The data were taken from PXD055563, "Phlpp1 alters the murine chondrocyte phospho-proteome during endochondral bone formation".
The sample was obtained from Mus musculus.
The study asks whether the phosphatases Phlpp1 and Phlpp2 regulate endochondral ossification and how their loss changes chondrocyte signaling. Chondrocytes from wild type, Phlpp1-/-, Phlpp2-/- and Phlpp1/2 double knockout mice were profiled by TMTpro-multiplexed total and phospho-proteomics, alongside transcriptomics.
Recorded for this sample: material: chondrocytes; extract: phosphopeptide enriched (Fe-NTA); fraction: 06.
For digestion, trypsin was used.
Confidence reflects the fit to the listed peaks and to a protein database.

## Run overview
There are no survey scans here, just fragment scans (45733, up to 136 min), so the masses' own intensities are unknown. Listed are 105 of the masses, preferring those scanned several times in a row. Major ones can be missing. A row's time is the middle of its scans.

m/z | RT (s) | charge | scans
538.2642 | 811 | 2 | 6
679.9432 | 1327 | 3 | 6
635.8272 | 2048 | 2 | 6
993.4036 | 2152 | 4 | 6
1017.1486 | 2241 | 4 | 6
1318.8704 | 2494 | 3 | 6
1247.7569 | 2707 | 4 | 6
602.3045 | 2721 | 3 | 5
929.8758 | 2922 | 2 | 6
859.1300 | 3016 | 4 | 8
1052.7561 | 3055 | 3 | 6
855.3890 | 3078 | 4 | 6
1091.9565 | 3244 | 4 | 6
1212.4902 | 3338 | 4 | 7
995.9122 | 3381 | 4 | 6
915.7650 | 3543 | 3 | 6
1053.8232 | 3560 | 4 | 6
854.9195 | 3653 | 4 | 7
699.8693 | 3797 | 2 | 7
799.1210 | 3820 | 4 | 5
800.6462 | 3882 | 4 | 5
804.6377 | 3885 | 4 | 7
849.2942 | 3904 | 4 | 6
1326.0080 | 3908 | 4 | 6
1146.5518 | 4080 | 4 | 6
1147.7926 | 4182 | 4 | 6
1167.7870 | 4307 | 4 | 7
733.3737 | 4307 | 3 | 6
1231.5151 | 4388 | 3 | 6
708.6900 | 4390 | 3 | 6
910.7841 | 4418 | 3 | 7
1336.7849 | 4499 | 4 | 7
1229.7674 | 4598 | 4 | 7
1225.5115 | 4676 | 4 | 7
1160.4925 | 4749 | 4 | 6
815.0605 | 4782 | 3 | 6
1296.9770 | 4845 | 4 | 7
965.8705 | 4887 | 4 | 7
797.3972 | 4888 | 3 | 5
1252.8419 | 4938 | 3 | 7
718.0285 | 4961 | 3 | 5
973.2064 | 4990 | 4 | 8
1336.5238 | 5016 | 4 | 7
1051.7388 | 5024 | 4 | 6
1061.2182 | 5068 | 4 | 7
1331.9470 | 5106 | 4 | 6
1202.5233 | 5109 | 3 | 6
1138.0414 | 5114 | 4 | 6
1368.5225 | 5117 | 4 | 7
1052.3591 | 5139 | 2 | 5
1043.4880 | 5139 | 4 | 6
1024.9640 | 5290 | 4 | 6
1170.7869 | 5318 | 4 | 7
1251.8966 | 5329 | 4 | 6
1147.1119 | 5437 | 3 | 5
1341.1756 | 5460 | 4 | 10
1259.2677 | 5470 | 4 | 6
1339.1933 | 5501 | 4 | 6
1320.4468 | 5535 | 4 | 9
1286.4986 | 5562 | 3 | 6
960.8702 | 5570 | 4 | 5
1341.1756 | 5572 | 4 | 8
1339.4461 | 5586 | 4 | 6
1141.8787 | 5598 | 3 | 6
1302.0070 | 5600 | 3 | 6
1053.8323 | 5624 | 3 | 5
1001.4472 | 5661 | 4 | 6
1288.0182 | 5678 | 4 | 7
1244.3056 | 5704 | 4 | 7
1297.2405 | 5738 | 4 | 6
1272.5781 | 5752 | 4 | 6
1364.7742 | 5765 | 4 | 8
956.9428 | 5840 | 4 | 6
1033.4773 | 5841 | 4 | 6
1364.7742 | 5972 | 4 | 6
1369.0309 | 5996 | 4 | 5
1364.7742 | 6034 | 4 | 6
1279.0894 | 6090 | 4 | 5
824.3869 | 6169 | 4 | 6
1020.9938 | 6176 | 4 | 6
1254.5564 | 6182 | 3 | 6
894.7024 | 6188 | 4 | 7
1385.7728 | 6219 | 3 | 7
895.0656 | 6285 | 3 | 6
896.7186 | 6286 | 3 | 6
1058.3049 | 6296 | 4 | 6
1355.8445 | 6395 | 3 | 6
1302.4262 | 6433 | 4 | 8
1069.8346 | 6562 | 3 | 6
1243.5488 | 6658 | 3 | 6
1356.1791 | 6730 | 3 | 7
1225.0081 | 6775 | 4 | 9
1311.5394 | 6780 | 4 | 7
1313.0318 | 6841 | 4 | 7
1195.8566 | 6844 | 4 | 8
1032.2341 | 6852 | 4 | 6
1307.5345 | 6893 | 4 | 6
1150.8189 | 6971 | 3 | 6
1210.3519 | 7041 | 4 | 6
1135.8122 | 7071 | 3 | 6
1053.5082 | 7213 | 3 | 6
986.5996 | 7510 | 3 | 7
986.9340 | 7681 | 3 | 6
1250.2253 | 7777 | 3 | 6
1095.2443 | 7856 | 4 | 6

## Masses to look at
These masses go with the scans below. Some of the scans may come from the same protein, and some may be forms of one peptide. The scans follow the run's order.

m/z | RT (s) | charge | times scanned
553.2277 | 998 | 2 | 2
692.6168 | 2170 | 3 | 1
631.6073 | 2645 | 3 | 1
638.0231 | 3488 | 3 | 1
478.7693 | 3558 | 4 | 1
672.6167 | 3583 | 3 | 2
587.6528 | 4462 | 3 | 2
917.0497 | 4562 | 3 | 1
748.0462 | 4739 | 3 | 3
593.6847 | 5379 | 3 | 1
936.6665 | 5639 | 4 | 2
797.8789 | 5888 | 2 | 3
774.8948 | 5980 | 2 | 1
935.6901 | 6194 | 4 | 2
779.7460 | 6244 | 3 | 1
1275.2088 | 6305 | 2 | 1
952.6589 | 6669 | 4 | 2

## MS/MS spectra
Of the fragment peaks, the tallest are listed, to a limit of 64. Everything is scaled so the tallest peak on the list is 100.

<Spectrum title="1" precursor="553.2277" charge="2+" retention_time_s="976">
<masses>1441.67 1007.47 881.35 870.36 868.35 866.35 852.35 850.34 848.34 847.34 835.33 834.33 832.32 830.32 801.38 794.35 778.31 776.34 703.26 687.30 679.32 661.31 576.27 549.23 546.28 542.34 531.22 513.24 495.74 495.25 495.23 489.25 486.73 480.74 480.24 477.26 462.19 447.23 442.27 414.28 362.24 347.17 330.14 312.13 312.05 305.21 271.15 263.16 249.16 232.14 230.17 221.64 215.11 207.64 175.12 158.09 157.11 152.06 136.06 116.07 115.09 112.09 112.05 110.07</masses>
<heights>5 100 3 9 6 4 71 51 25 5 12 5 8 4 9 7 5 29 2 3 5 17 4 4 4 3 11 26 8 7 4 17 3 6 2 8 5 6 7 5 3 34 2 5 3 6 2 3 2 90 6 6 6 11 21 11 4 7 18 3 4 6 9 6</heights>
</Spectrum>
Sequence: (+304.21)-GDS(+79.97)DDGR (95%)
From: Protein Njmu-R1 (Q9CYI0)
Peak identities:
* 112.09 = immonium R-17
* 157.11 = y1-18
* 158.09 = y1-17
* 175.12 = y1
* 215.11 = y2-17
* 232.14 = y2
* 305.21 = tag ion
* 330.14 = y3-17
* 347.17 = y3
* 362.24 = b1
* 462.19 = y4
* 477.26 = b2
* 531.22 = y5-98
* 546.28 = b3-98
* 661.31 = b4-98
* 776.34 = b5-98

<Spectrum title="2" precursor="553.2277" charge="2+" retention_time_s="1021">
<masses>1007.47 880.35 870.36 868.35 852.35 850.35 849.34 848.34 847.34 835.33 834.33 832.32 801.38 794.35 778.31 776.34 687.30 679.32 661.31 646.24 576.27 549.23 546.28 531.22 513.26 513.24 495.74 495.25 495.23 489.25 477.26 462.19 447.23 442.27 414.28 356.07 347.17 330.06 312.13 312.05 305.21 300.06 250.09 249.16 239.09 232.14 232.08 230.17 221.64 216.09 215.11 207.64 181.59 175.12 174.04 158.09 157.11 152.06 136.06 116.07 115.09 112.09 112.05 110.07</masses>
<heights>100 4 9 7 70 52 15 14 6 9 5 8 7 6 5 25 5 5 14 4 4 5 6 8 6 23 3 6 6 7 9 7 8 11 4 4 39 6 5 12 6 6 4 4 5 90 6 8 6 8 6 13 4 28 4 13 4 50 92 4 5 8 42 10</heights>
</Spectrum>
Same precursor as scan 1. Recurring here: scan 1's b2, y1, y2, y3 and y4.
Sequence: (+304.21)-GDS(+79.97)DDGR (95%)
From: Protein Njmu-R1 (Q9CYI0)
Peak identities:
* 112.09 = immonium R-17
* 157.11 = y1-18
* 158.09 = y1-17
* 175.12 = y1
* 215.11 = y2-17
* 232.14 = y2
* 305.21 = tag ion
* 347.17 = y3
* 462.19 = y4
* 477.26 = b2
* 531.22 = y5-98
* 546.28 = b3-98
* 646.24 = y6-98
* 661.31 = b4-98
* 776.34 = b5-98

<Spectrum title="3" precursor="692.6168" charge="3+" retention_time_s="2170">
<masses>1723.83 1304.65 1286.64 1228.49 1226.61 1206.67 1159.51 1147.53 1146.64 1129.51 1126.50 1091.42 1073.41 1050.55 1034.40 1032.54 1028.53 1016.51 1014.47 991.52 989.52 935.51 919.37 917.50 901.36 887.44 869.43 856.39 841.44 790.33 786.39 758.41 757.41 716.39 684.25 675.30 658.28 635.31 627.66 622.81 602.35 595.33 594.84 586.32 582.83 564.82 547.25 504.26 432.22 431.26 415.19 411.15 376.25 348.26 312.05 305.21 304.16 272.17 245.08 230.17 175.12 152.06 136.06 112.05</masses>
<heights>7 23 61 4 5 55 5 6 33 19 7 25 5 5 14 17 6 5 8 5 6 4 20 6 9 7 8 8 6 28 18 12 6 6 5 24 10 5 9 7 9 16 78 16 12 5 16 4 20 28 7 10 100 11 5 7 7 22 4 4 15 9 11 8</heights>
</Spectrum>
Sequence: (+304.21)-APES(+79.97)DTGDEDQDQER (90%); alternatively (+304.21)-APESDT(+79.97)GDEDQDQER (5%)
From: a variant or close relative of Band 4.1-like protein 1 (Epb41l1, Q9Z2H5)
Peak identities under the best match:
* 175.12 = y1
* 304.16 = y2
* 305.21 = tag ion
* 348.26 = a1
* 376.25 = b1
* 415.19 = y3-17
* 432.22 = y3
* 547.25 = y4
* 602.35 = b3
* 658.28 = y5-17
* 675.30 = y5
* 786.39 = b5-98
* 790.33 = y6
* 887.44 = b6-98
* 901.36 = y7-18
* 919.37 = y7
* 1034.40 = y8
* 1073.41 = y9-18
* 1091.42 = y9

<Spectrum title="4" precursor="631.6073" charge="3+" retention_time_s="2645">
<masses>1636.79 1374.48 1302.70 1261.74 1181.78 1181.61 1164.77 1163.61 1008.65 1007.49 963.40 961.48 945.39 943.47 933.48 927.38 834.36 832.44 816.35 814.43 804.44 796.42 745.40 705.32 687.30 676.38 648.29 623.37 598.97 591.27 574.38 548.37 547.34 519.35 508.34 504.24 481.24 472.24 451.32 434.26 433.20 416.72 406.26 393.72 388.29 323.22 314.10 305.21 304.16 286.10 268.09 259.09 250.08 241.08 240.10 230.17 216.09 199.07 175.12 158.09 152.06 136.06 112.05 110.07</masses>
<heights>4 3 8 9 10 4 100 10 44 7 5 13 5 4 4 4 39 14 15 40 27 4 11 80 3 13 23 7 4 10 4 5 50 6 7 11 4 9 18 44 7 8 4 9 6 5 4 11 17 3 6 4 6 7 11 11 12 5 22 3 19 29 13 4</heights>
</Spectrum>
Sequence: (+304.21)-ELES(+79.97)SEEGGSAEER (60%); alternatively (+304.21)-ELESS(+79.97)EEGGSAEER (40%)
From: Protein Njmu-R1 (Q9CYI0)
Peak identities under the best match:
* 158.09 = y1-17
* 175.12 = y1
* 241.08 = EE-18 internal
* 259.09 = EE internal
* 304.16 = y2
* 305.21 = tag ion
* 406.26 = a1
* 433.20 = y3
* 434.26 = b1
* 504.24 = y4
* 519.35 = a2
* 547.34 = b2
* 591.27 = y5
* 648.29 = y6
* 676.38 = b3
* 687.30 = y7-18
* 705.32 = y7
* 745.40 = b4-98
* 816.35 = y8-18
* 832.44 = b5-98
* 834.36 = y8
* 945.39 = y9-18
* 961.48 = b6-98
* 963.40 = y9

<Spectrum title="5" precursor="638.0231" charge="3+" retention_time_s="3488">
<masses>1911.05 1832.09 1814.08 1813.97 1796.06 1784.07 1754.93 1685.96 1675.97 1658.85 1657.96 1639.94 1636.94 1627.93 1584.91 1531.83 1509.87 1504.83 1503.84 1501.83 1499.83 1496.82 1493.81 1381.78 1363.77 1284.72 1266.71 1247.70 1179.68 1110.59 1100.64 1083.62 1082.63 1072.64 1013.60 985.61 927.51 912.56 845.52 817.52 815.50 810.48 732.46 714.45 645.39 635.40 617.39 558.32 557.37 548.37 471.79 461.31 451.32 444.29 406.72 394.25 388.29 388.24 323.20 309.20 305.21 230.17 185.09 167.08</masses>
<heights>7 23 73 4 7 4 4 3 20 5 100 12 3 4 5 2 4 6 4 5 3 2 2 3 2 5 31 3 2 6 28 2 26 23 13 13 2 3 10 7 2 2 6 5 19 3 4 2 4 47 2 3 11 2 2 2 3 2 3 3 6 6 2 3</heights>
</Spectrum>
Sequence: (+304.21)-RLPSSPASPS(+79.97)PK(+304.21) (90%); alternatively (+304.21)-RLPSSPAS(+79.97)PSPK(+304.21) (10%)
From: Band 4.1-like protein 1 (Epb41l1, Q9Z2H5)
Peak identities under the best match:
* 305.21 = tag ion
* 309.20 = y3-98^2+
* 406.72 = y4^2+
* 451.32 = y1
* 461.31 = b1
* 471.79 = b6^2+
* 548.37 = y2
* 557.37 = b2-17
* 617.39 = y3-98
* 714.45 = y4-98
* 817.52 = a5
* 845.52 = b5
* 985.61 = a7
* 1013.60 = b7
* 1072.64 = a8
* 1082.63 = b8-18
* 1083.62 = b8-17
* 1100.64 = b8
* 1179.68 = b9-18
* 1266.71 = b10-98
* 1363.77 = b11-98

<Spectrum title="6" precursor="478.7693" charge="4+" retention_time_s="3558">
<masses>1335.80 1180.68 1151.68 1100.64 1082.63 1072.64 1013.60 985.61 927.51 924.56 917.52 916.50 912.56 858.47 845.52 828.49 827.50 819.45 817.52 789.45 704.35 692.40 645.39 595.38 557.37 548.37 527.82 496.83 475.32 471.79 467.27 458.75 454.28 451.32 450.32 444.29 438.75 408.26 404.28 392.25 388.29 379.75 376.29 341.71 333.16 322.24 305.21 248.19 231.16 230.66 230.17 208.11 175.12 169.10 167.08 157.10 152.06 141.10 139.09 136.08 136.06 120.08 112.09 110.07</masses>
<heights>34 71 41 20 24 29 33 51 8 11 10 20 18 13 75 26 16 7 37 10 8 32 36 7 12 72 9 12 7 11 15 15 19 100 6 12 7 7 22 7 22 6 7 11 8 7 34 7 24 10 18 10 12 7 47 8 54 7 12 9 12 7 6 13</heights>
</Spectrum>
Same neutral mass as scan 5, in a different charge state. Shared peaks include scan 5's b5, b6^2+, b7, b8, y1 and y2.
Sequence: (+304.21)-RLPSSPASPS(+79.97)PK(+304.21) (95%)
From: Band 4.1-like protein 1 (Epb41l1, Q9Z2H5)
Peak identities:
* 112.09 = immonium R-17
* 231.16 = b1^2+
* 305.21 = tag ion
* 379.75 = b4^2+
* 451.32 = y1
* 454.28 = precursor-98^4+
* 471.79 = b6^2+
* 548.37 = y2
* 557.37 = b2-17
* 817.52 = a5
* 827.50 = b5-18
* 828.49 = b5-17
* 845.52 = b5
* 924.56 = b6-18
* 985.61 = a7
* 1013.60 = b7
* 1072.64 = a8
* 1082.63 = b8-18
* 1100.64 = b8

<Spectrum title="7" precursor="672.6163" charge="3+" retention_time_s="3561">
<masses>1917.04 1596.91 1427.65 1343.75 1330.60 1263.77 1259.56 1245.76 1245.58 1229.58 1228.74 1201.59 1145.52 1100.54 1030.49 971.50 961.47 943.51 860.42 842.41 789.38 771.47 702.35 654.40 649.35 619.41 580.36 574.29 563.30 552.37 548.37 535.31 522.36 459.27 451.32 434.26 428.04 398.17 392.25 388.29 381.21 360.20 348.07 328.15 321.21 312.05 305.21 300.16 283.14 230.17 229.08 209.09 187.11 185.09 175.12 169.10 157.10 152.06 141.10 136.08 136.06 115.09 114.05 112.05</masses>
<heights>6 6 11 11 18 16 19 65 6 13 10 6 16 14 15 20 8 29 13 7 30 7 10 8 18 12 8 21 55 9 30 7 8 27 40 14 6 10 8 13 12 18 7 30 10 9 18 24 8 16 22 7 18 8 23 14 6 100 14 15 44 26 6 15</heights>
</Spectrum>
Sequence: (+42.01)-ADVYPANDS(+79.97)TASQDVANR (90%); alternatively (+42.01)-ADVYPANDST(+79.97)ASQDVANR (5%)
From: Protein kinase C (Prkca, Q4VA93)
Peak identities under the best match:
* 114.05 = b1
* 136.08 = immonium Y
* 175.12 = y1
* 229.08 = b2
* 283.14 = PAN internal
* 300.16 = a3
* 328.15 = b3
* 360.20 = y3
* 398.17 = PAND internal
* 459.27 = y4
* 574.29 = y5
* 702.35 = y6
* 789.38 = y7
* 842.41 = y8-18
* 860.42 = y8
* 961.47 = y9
* 1030.49 = y10-98
* 1145.52 = y11-98
* 1259.56 = y12-98
* 1330.60 = y13-98
* 1427.65 = y14-98

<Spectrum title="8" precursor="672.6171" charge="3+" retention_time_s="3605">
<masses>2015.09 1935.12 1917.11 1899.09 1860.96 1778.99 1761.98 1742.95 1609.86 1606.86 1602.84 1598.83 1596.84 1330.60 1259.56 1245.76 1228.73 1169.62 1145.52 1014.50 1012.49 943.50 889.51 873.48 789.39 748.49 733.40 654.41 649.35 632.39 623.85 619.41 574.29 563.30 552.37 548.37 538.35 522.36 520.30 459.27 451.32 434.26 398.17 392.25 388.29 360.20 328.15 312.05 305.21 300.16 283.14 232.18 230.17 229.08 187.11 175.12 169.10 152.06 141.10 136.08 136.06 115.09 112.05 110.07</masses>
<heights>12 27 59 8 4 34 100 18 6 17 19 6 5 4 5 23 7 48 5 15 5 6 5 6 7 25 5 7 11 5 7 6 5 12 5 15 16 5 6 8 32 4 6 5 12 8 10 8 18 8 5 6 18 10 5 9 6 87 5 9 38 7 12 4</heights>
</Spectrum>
Sequence: (+42.01)-ADVYPANDST(+79.97)ASQDVANR (50%); alternatively (+42.01)-ADVYPANDS(+79.97)TASQDVANR (35%); alternatively (+42.01)-ADVYPANDSTAS(+79.97)QDVANR (5%)
From: Protein kinase C (Prkca, Q4VA93)
Peak identities under the best match:
* 136.08 = immonium Y
* 175.12 = y1
* 229.08 = b2
* 300.16 = a3
* 328.15 = b3
* 360.20 = y3
* 459.27 = y4
* 574.29 = y5
* 789.39 = y7
* 1145.52 = y11-98
* 1259.56 = y12-98
* 1330.60 = y13-98

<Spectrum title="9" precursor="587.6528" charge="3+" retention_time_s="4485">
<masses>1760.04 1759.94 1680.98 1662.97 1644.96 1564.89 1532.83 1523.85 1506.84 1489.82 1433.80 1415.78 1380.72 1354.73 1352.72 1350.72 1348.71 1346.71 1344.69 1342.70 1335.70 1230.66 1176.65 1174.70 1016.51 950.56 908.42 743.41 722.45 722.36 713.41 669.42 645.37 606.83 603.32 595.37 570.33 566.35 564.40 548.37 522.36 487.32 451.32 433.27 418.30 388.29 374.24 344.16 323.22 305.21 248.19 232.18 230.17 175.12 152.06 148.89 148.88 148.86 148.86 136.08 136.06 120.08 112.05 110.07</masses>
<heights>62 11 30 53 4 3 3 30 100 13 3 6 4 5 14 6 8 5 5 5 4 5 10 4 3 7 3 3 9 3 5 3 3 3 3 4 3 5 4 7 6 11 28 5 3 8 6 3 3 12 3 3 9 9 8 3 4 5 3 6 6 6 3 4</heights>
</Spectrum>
Sequence: (+304.21)-S(+79.97)LPELDRDK(+304.21) (90%)
From: Band 4.1-like protein 1 (Epb41l1, Q9Z2H5)
Peak identities:
* 305.21 = tag ion
* 451.32 = y1
* 487.32 = b2-98
* 566.35 = y2
* 606.83 = b8-98^2+
* 645.37 = y8^2+
* 713.41 = b4-98
* 722.45 = y3
* 950.56 = y5
* 1176.65 = y7

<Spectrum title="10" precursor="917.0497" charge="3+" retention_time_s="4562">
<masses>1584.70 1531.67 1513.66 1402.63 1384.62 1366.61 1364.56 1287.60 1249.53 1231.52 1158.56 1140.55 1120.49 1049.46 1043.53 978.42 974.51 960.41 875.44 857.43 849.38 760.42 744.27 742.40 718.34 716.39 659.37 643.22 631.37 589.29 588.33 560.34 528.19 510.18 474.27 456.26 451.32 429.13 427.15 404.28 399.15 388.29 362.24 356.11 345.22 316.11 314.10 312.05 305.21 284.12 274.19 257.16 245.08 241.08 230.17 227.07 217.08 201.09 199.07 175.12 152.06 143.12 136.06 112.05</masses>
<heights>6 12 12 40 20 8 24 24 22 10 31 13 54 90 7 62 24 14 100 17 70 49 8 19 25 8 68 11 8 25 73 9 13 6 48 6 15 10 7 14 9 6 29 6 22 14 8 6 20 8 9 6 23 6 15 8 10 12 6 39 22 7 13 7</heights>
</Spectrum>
Sequence: (+304.21)-GPEATDVS(+79.97)DEDEAAEMEDEAVR (99%)
From: 1-phosphatidylinositol 4,5-bisphosphate phosphodiesterase delta-1 (Plcd1, Q8R3B1)
Peak identities:
* 175.12 = y1
* 199.07 = TD-18 internal
* 201.09 = EA internal
* 217.08 = TD internal
* 227.07 = DE-18 internal
* 245.08 = DE internal
* 257.16 = y2-17
* 274.19 = y2
* 305.21 = tag ion
* 316.11 = DEA internal
* 345.22 = y3
* 362.24 = b1
* 456.26 = y4-18
* 474.27 = y4
* 560.34 = a3
* 588.33 = b3
* 589.29 = y5
* 631.37 = a4
* 659.37 = b4
* 718.34 = y6
* 742.40 = b5-18
* 760.42 = b5
* 849.38 = y7
* 857.43 = b6-18
* 875.44 = b6
* 960.41 = y8-18
* 974.51 = b7
* 978.42 = y8
* 1043.53 = b8-98
* 1049.46 = y9
* 1120.49 = y10
* 1158.56 = b9-98
* 1231.52 = y11-18
* 1249.53 = y11
* 1287.60 = b10-98
* 1364.56 = y12
* 1402.63 = b11-98
* 1531.67 = b12-98

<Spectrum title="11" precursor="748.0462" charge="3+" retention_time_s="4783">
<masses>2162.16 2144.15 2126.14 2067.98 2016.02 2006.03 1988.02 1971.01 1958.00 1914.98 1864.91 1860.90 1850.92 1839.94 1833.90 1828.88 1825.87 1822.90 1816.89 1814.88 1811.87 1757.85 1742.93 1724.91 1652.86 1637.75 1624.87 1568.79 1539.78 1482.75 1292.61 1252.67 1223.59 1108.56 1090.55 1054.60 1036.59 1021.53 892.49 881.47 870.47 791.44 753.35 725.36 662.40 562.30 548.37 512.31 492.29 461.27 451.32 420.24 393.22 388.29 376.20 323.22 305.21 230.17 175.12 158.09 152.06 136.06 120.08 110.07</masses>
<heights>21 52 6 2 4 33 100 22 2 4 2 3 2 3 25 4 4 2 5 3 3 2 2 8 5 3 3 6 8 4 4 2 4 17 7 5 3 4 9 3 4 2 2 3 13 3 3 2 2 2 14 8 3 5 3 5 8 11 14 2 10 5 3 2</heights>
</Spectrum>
Sequence: (+304.21)-DK(+304.21)S(+79.97)DSETEGLVFAR (55%); alternatively (+304.21)-DK(+304.21)SDS(+79.97)ETEGLVFAR (45%)
From: a variant or close relative of Band 4.1-like protein 1 (Epb41l1, Q9Z2H5)
Peak identities under the best match:
* 120.08 = immonium F
* 158.09 = y1-17
* 175.12 = y1
* 305.21 = tag ion
* 376.20 = y3-17
* 393.22 = y3
* 420.24 = b1
* 492.29 = y4
* 662.40 = y6
* 791.44 = y7
* 892.49 = y8
* 1021.53 = y9
* 1036.59 = b4-98
* 1090.55 = y10-18
* 1108.56 = y10
* 1223.59 = y11
* 1252.67 = b6-98
* 1292.61 = y12-98
* 1482.75 = b8-98
* 1539.78 = b9-98
* 1637.75 = b9
* 1652.86 = b10-98
* 1724.91 = y13-98
* 1822.90 = y13

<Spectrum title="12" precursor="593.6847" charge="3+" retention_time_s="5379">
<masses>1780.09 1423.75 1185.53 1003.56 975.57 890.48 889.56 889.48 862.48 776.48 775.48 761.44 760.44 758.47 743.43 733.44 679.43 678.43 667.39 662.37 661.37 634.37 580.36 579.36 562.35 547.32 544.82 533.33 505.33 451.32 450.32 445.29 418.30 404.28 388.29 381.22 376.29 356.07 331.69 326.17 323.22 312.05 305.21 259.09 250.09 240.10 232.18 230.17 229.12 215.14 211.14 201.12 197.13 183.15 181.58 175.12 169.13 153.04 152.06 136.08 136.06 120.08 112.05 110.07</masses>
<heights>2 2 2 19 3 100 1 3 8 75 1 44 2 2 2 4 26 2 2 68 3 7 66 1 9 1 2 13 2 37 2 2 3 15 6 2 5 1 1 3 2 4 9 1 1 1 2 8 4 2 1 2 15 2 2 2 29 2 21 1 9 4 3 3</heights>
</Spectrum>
Sequence: (+304.21)-VEEVELPVEK(+304.21) (99%)
From: Protein arginine N-methyltransferase 1 (Prmt1, Q9JIF0) (or a close relative)
Peak identities:
* 169.13 = PV-28 internal
* 183.15 = LP-28 internal
* 197.13 = PV internal
* 201.12 = EV-28 internal
* 211.14 = LP internal
* 229.12 = EV internal
* 259.09 = EE internal
* 305.21 = tag ion
* 326.17 = PVE internal
* 376.29 = a1
* 404.28 = b1
* 445.29 = y5^2+
* 451.32 = y1
* 505.33 = a2
* 533.33 = b2
* 562.35 = y2-18
* 580.36 = y2
* 634.37 = a3
* 662.37 = b3
* 679.43 = y3
* 733.44 = a4
* 743.43 = b4-18
* 758.47 = y4-18
* 761.44 = b4
* 776.48 = y4
* 862.48 = a5
* 889.56 = y5
* 890.48 = b5
* 975.57 = a6
* 1003.56 = b6

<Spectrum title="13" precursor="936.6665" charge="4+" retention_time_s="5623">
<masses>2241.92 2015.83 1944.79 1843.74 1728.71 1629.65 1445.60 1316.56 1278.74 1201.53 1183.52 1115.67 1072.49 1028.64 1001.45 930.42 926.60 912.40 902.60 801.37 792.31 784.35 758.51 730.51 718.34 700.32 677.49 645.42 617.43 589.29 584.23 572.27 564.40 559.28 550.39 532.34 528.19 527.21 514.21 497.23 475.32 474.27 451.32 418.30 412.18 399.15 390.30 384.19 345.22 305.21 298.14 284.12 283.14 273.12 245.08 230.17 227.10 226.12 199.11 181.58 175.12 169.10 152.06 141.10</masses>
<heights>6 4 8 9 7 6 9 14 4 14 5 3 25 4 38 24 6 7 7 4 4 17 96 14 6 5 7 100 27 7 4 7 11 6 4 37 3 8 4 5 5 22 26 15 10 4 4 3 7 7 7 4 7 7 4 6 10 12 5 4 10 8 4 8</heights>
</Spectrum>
Against scan 10, this peptide measures about 994.51 Da heavier. Shared peaks include scan 10's y1, y3, y4, y5 and y6.
Sequence: (+304.21)-LGGLLPAGGENGPEATDVS(+79.97)DEDEAAEM(+15.99)EDEAVR (60%); alternatively (+304.21)-LGGLLPAGGENGPEAT(+79.97)DVSDEDEAAEM(+15.99)EDEAVR (30%)
From: 1-phosphatidylinositol 4,5-bisphosphate phosphodiesterase delta-1 (Plcd1, Q8R3B1)
Peak identities under the best match:
* 141.10 = PA-28 internal
* 169.10 = PA internal
* 175.12 = y1
* 199.11 = PE-28 internal
* 226.12 = PAG internal
* 227.10 = PE internal
* 245.08 = DE internal
* 283.14 = PAGG internal
* 284.12 = GPE internal
* 298.14 = PEA internal
* 305.21 = tag ion
* 345.22 = y3
* 390.30 = a1
* 412.18 = PAGGE internal
* 418.30 = b1
* 474.27 = y4
* 475.32 = b2
* 514.21 = PEATD internal
* 532.34 = b3
* 572.27 = y5-17
* 589.29 = y5
* 617.43 = a4
* 645.42 = b4
* 700.32 = y6-18
* 718.34 = y6
* 730.51 = a5
* 758.51 = b5
* 801.37 = y7-64
* 926.60 = b7
* 930.42 = y8-64
* 1001.45 = y9-64
* 1072.49 = y10-64
* 1201.53 = y11-64
* 1316.56 = y12-64
* 1445.60 = y13-64

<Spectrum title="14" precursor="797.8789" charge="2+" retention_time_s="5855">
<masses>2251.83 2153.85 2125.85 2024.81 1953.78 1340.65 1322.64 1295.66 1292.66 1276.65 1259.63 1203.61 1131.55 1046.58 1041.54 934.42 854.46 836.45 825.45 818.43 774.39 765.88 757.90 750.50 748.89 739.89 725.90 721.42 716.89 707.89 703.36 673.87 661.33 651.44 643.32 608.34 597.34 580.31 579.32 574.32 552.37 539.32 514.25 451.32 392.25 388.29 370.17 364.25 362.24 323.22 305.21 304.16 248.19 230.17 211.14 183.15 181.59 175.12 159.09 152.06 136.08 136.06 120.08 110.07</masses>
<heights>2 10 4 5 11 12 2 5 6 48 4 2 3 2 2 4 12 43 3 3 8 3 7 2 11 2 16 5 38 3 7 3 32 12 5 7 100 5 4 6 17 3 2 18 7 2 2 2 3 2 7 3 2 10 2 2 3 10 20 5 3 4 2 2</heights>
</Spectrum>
Sequence: (+304.21)-SFS(+79.97)LDPLM(+15.99)ER (99%)
From: Tensin-2 (Tns2, Q8CGB6)
Peak identities:
* 120.08 = immonium F
* 175.12 = y1
* 304.16 = y2
* 305.21 = tag ion
* 364.25 = a1
* 392.25 = b1
* 539.32 = b2
* 597.34 = y5-64
* 608.34 = b3-98
* 643.32 = y5-18
* 661.33 = y5
* 721.42 = b4-98
* 748.89 = precursor-98^2+
* 765.88 = precursor-64^2+
* 825.45 = y7-64
* 836.45 = b5-98
* 934.42 = b5
* 1046.58 = b7-98

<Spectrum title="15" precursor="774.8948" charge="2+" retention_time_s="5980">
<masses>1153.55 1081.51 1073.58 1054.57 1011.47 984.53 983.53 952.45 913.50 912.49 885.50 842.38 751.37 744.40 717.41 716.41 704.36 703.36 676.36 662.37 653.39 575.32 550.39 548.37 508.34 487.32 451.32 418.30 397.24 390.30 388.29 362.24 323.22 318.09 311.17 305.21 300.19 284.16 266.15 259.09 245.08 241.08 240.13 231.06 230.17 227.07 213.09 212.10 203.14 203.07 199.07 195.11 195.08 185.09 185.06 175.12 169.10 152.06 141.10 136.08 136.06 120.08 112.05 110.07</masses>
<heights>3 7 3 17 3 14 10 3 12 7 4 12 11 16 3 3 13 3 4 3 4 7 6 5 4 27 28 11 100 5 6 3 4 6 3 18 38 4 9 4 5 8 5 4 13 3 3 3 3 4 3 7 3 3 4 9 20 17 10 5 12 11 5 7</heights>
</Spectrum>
Sequence: (+304.21)-LS(+79.97)PC(+57.02)PAAAPPAL (99%)
From: Transducin beta-like protein 3 (Tbl3, Q8C4J7)
Peak identities:
* 141.10 = PA-28 internal
* 169.10 = PA internal
* 195.11 = PP internal
* 203.14 = y2
* 240.13 = PAA internal
* 266.15 = APP internal
* 300.19 = y3
* 305.21 = tag ion
* 311.17 = PAAA internal
* 390.30 = a1
* 397.24 = y4
* 418.30 = b1
* 487.32 = b2-98
* 744.40 = b4-98
* 842.38 = b4
* 912.49 = b6-98
* 983.53 = b7-98
* 1054.57 = b8-98
* 1081.51 = b7

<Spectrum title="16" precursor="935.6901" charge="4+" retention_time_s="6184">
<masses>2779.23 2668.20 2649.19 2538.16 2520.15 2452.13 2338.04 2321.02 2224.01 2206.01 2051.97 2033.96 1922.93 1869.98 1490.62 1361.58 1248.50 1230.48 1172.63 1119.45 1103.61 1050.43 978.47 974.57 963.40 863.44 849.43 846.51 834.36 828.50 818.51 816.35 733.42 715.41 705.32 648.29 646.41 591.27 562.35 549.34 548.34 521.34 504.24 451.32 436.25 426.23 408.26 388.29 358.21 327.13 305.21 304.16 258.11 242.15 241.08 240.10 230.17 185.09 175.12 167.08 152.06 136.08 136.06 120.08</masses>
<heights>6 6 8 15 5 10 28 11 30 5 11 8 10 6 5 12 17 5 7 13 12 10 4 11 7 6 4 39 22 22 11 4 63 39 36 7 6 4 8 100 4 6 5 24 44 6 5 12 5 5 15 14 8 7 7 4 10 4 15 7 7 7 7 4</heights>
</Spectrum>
Sequence: (+304.21)-MLPSLQESLDGDEK(+304.21)ELES(+79.97)SEEGGSAEER (95%); alternatively (+304.21)-MLPSLQESLDGDEK(+304.21)ELESS(+79.97)EEGGSAEER (5%)
From: Protein Njmu-R1 (Q9CYI0)
Peak identities under the best match:
* 167.08 = PS-18 internal
* 175.12 = y1
* 185.09 = PS internal
* 240.10 = QE-18 internal
* 242.15 = LQ internal
* 258.11 = QE internal
* 304.16 = y2
* 305.21 = tag ion
* 408.26 = a1
* 426.23 = PSLQ internal
* 436.25 = b1
* 504.24 = y4
* 521.34 = a2
* 549.34 = b2
* 562.35 = EK(+304.21) internal
* 591.27 = y5
* 648.29 = y6
* 705.32 = y7
* 715.41 = b4-18
* 733.42 = b4
* 816.35 = y8-18
* 818.51 = a5
* 828.50 = b5-18
* 834.36 = y8
* 846.51 = b5
* 963.40 = y9
* 974.57 = b6
* 1050.43 = y10
* 1103.61 = b7
* 1119.45 = y11-98
* 1172.63 = b8-18
* 1248.50 = y12-98
* 1361.58 = y13-98
* 1490.62 = y14-98
* 1922.93 = y15-98
* 2051.97 = y16-98
* 2224.01 = y18-98
* 2452.13 = y20-98
* 2668.20 = y22-98

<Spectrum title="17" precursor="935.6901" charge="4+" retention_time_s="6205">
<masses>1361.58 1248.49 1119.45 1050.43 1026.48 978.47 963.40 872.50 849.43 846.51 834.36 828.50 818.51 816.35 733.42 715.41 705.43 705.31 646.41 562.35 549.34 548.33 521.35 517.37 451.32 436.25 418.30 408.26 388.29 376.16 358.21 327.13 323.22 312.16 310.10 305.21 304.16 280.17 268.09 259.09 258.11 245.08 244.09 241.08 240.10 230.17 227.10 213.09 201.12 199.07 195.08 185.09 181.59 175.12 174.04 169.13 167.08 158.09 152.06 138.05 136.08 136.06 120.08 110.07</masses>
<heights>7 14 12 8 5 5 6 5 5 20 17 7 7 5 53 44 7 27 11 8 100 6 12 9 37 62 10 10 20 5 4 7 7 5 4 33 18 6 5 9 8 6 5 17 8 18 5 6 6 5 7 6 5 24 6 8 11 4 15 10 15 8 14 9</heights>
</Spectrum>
The same precursor as scan 16 and at about the same time. Shared peaks include scan 16's b4, b5, y1, y2, y7, y8, y9 and y10.
Sequence: (+304.21)-MLPSLQESLDGDEK(+304.21)ELES(+79.97)SEEGGSAEER (90%); alternatively (+304.21)-MLPSLQESLDGDEK(+304.21)ELESS(+79.97)EEGGSAEER (10%)
From: Protein Njmu-R1 (Q9CYI0)
Peak identities under the best match:
* 158.09 = y1-17
* 167.08 = PS-18 internal
* 175.12 = y1
* 185.09 = PS internal
* 201.12 = SL internal
* 240.10 = QE-18 internal
* 241.08 = EE-18 internal
* 244.09 = EGG internal
* 245.08 = DE internal
* 258.11 = QE internal
* 259.09 = EE internal
* 304.16 = y2
* 305.21 = tag ion
* 408.26 = a1
* 436.25 = b1
* 521.35 = a2
* 549.34 = b2
* 562.35 = EK(+304.21) internal
* 705.31 = y7
* 705.43 = a4
* 715.41 = b4-18
* 733.42 = b4
* 816.35 = y8-18
* 818.51 = a5
* 828.50 = b5-18
* 834.36 = y8
* 846.51 = b5
* 963.40 = y9
* 1026.48 = y16-98^2+
* 1050.43 = y10
* 1119.45 = y11-98
* 1248.49 = y12-98
* 1361.58 = y13-98

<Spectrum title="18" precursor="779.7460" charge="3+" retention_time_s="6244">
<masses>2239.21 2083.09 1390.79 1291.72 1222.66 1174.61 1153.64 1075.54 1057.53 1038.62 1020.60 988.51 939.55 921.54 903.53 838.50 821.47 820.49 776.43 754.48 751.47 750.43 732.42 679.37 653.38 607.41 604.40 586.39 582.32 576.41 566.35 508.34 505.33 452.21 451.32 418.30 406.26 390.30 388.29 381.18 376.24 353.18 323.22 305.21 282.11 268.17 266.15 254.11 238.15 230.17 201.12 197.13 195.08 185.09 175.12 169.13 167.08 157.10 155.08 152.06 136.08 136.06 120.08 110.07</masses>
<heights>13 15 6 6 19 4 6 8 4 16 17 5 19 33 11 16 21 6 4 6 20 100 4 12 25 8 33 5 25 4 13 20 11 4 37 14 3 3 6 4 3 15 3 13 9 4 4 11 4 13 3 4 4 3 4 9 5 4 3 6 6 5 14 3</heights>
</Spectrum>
Sequence: (+304.21)-LSVFSTVDS(+79.97)PVAPSDK(+304.21) (99%)
From: Presequence protease, mitochondrial (Pitrm1, Q8K411)
Peak identities:
* 120.08 = immonium F
* 157.10 = PS-28 internal
* 167.08 = PS-18 internal
* 169.13 = PV-28 internal
* 185.09 = PS internal
* 197.13 = PV internal
* 201.12 = TV internal
* 268.17 = PVA internal
* 305.21 = tag ion
* 390.30 = a1
* 418.30 = b1
* 451.32 = y1
* 505.33 = b2
* 566.35 = y2
* 576.41 = a3
* 586.39 = b3-18
* 604.40 = b3
* 653.38 = y3
* 732.42 = y4-18
* 750.43 = y4
* 751.47 = b4
* 820.49 = b5-18
* 821.47 = y5
* 838.50 = b5
* 921.54 = b6-18
* 939.55 = b6
* 1020.60 = b7-18
* 1038.62 = b7
* 1153.64 = b8
* 1222.66 = b9-98

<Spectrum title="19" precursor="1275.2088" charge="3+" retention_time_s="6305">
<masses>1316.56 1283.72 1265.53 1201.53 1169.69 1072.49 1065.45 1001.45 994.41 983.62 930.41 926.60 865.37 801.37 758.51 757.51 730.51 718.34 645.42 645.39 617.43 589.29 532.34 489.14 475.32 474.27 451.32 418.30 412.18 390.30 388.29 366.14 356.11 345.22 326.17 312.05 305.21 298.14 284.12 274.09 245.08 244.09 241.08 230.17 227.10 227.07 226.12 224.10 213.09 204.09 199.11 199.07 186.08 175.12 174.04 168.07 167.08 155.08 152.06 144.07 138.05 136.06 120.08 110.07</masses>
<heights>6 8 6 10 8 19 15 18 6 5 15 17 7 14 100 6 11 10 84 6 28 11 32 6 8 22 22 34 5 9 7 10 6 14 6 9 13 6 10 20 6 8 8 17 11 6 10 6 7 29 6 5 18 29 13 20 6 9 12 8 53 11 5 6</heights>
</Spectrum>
Relative to scan 10, the neutral mass is about 1074.48 Da heavier. Recurring here: that scan's y1, y3, y4, y5 and y6.
Sequence: (+304.21)-LGGLLPAGGENGPEAT(+79.97)DVS(+79.97)DEDEAAEM(+15.99)EDEAVR (99%)
From: 1-phosphatidylinositol 4,5-bisphosphate phosphodiesterase delta-1 (Plcd1, Q8R3B1)
Peak identities:
* 155.08 = GP internal
* 175.12 = y1
* 199.11 = PE-28 internal
* 226.12 = PAG internal
* 227.07 = DE-18 internal
* 227.10 = PE internal
* 244.09 = EN internal
* 245.08 = DE internal
* 284.12 = GPE internal
* 298.14 = PEA internal
* 305.21 = tag ion
* 345.22 = y3
* 390.30 = a1
* 412.18 = PAGGE internal
* 418.30 = b1
* 474.27 = y4
* 475.32 = b2
* 532.34 = b3
* 589.29 = y5
* 617.43 = a4
* 645.42 = b4
* 718.34 = y6
* 730.51 = a5
* 758.51 = b5
* 801.37 = y7-64
* 865.37 = y7
* 926.60 = b7
* 930.41 = y8-64
* 983.62 = b8
* 994.41 = y8
* 1001.45 = y9-64
* 1065.45 = y9
* 1072.49 = y10-64
* 1169.69 = b10
* 1201.53 = y11-64
* 1265.53 = y11
* 1283.72 = b11
* 1316.56 = y12-64

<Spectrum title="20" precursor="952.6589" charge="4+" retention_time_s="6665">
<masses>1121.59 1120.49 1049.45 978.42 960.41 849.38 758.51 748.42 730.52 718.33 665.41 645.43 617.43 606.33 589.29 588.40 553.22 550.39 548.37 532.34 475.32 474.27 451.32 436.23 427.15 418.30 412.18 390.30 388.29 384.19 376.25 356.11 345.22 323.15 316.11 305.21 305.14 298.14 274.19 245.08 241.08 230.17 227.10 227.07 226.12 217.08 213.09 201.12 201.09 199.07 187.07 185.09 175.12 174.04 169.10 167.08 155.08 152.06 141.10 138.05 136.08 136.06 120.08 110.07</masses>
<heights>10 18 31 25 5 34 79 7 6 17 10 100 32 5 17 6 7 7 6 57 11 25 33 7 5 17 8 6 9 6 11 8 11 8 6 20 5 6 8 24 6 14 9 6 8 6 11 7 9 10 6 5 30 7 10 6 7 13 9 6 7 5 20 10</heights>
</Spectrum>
Relative to scan 19, the neutral mass is about 16.00 Da lighter. Shared peaks include that scan's b3, b4, b5, y1, y3, y4, y5 and y6. Shifted by that mass: scan 19's y7 to 849.38, y8 to 978.42, y9 to 1049.45.
Sequence: (+304.21)-LGGLLPAGGENGPEAT(+79.97)DVS(+79.97)DEDEAAEMEDEAVR (90%)
From: 1-phosphatidylinositol 4,5-bisphosphate phosphodiesterase delta-1 (Plcd1, Q8R3B1)
Peak identities:
* 141.10 = PA-28 internal
* 155.08 = GP internal
* 169.10 = PA internal
* 175.12 = y1
* 187.07 = GE internal
* 201.09 = EA internal
* 217.08 = DE-28 internal
* 226.12 = PAG internal
* 227.07 = DE-18 internal
* 227.10 = PE internal
* 245.08 = DE internal
* 274.19 = y2
* 298.14 = PEA internal
* 305.21 = tag ion
* 316.11 = DEA internal
* 345.22 = y3
* 390.30 = a1
* 412.18 = PAGGE internal
* 418.30 = b1
* 474.27 = y4
* 475.32 = b2
* 532.34 = b3
* 589.29 = y5
* 617.43 = a4
* 645.43 = b4
* 718.33 = y6
* 730.52 = a5
* 758.51 = b5
* 849.38 = y7
* 960.41 = y8-18
* 978.42 = y8
* 1049.45 = y9
* 1120.49 = y10

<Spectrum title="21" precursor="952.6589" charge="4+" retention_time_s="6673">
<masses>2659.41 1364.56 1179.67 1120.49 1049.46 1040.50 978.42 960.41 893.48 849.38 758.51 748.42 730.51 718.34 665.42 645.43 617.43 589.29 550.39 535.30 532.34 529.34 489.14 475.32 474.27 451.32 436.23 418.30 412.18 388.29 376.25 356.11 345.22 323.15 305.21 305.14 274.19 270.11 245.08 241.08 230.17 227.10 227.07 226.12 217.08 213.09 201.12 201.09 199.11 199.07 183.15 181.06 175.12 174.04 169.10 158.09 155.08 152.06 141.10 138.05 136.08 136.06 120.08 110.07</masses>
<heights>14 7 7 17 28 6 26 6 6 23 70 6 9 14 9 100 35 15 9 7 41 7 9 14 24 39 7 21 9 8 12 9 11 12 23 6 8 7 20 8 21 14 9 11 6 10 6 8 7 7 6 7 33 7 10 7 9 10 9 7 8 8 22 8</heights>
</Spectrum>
Same precursor as scan 20 and at about the same time. Recurring here: that scan's y3, y4, y5, y6, y7, y8, y9 and y10.
Sequence: (+304.21)-LGGLLPAGGENGPEAT(+79.97)DVS(+79.97)DEDEAAEMEDEAVR (99%)
From: 1-phosphatidylinositol 4,5-bisphosphate phosphodiesterase delta-1 (Plcd1, Q8R3B1)
Peak identities:
* 141.10 = PA-28 internal
* 155.08 = GP internal
* 158.09 = y1-17
* 169.10 = PA internal
* 175.12 = y1
* 199.11 = PE-28 internal
* 201.09 = EA internal
* 217.08 = DE-28 internal
* 226.12 = PAG internal
* 227.07 = DE-18 internal
* 227.10 = PE internal
* 245.08 = DE internal
* 274.19 = y2
* 305.21 = tag ion
* 345.22 = y3
* 412.18 = PAGGE internal
* 418.30 = b1
* 474.27 = y4
* 475.32 = b2
* 489.14 = DEDE internal
* 532.34 = b3
* 589.29 = y5
* 617.43 = a4
* 645.43 = b4
* 718.34 = y6
* 730.51 = a5
* 758.51 = b5
* 849.38 = y7
* 960.41 = y8-18
* 978.42 = y8
* 1049.46 = y9
* 1120.49 = y10
* 1364.56 = y12

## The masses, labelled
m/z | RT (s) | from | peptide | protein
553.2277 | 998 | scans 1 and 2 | (+304.21)-GDS(+79.97)DDGR | Protein Njmu-R1 (Q9CYI0)
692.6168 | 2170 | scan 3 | (+304.21)-APES(+79.97)DTGDEDQDQER (site uncertain) | a variant or close relative of Epb41l1
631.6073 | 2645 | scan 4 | (+304.21)-ELES(+79.97)SEEGGSAEER (site uncertain) | Protein Njmu-R1 (Q9CYI0)
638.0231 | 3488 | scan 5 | (+304.21)-RLPSSPASPS(+79.97)PK(+304.21) (site uncertain) | Epb41l1
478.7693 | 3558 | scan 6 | (+304.21)-RLPSSPASPS(+79.97)PK(+304.21) | Epb41l1
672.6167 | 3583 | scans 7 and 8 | (+42.01)-ADVYPANDS(+79.97)TASQDVANR (site uncertain) | Prkca
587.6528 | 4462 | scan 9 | (+304.21)-S(+79.97)LPELDRDK(+304.21) | Epb41l1
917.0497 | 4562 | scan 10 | (+304.21)-GPEATDVS(+79.97)DEDEAAEMEDEAVR | Plcd1
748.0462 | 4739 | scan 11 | (+304.21)-DK(+304.21)S(+79.97)DSETEGLVFAR (site uncertain) | a variant or close relative of Epb41l1
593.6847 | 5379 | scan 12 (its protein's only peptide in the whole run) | (+304.21)-VEEVELPVEK(+304.21) | Prmt1 (or a close relative) (rests on one peptide)
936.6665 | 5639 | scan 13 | (+304.21)-LGGLLPAGGENGPEATDVS(+79.97)DEDEAAEM(+15.99)EDEAVR (site uncertain) | Plcd1
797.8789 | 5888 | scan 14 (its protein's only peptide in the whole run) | (+304.21)-SFS(+79.97)LDPLM(+15.99)ER | Tns2 (rests on one peptide)
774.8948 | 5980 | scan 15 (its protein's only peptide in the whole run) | (+304.21)-LS(+79.97)PC(+57.02)PAAAPPAL | Tbl3 (rests on one peptide)
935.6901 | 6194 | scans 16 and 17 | (+304.21)-MLPSLQESLDGDEK(+304.21)ELES(+79.97)SEEGGSAEER (site uncertain) | Protein Njmu-R1 (Q9CYI0)
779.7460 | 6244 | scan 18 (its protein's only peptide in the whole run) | (+304.21)-LSVFSTVDS(+79.97)PVAPSDK(+304.21) | Pitrm1 (rests on one peptide)
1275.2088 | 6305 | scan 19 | (+304.21)-LGGLLPAGGENGPEAT(+79.97)DVS(+79.97)DEDEAAEM(+15.99)EDEAVR | Plcd1
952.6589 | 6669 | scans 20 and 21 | (+304.21)-LGGLLPAGGENGPEAT(+79.97)DVS(+79.97)DEDEAAEMEDEAVR | Plcd1

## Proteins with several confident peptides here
- Scans 1, 2, 4, 16 and 17: 3 peptides of Protein Njmu-R1 (Q9CYI0). These scans cover residues 1-28 and 53-59 of its 393 residues.
- Scans 3, 5, 6, 9 and 11: 4 peptides of Band 4.1-like protein 1 (Epb41l1, Q9Z2H5) or of its close relatives.
- Scans 10, 13, 19, 20 and 21: 2 peptides of 1-phosphatidylinositol 4,5-bisphosphate phosphodiesterase delta-1 (Plcd1, Q8R3B1). These scans cover residues 442-474 of its 756 residues.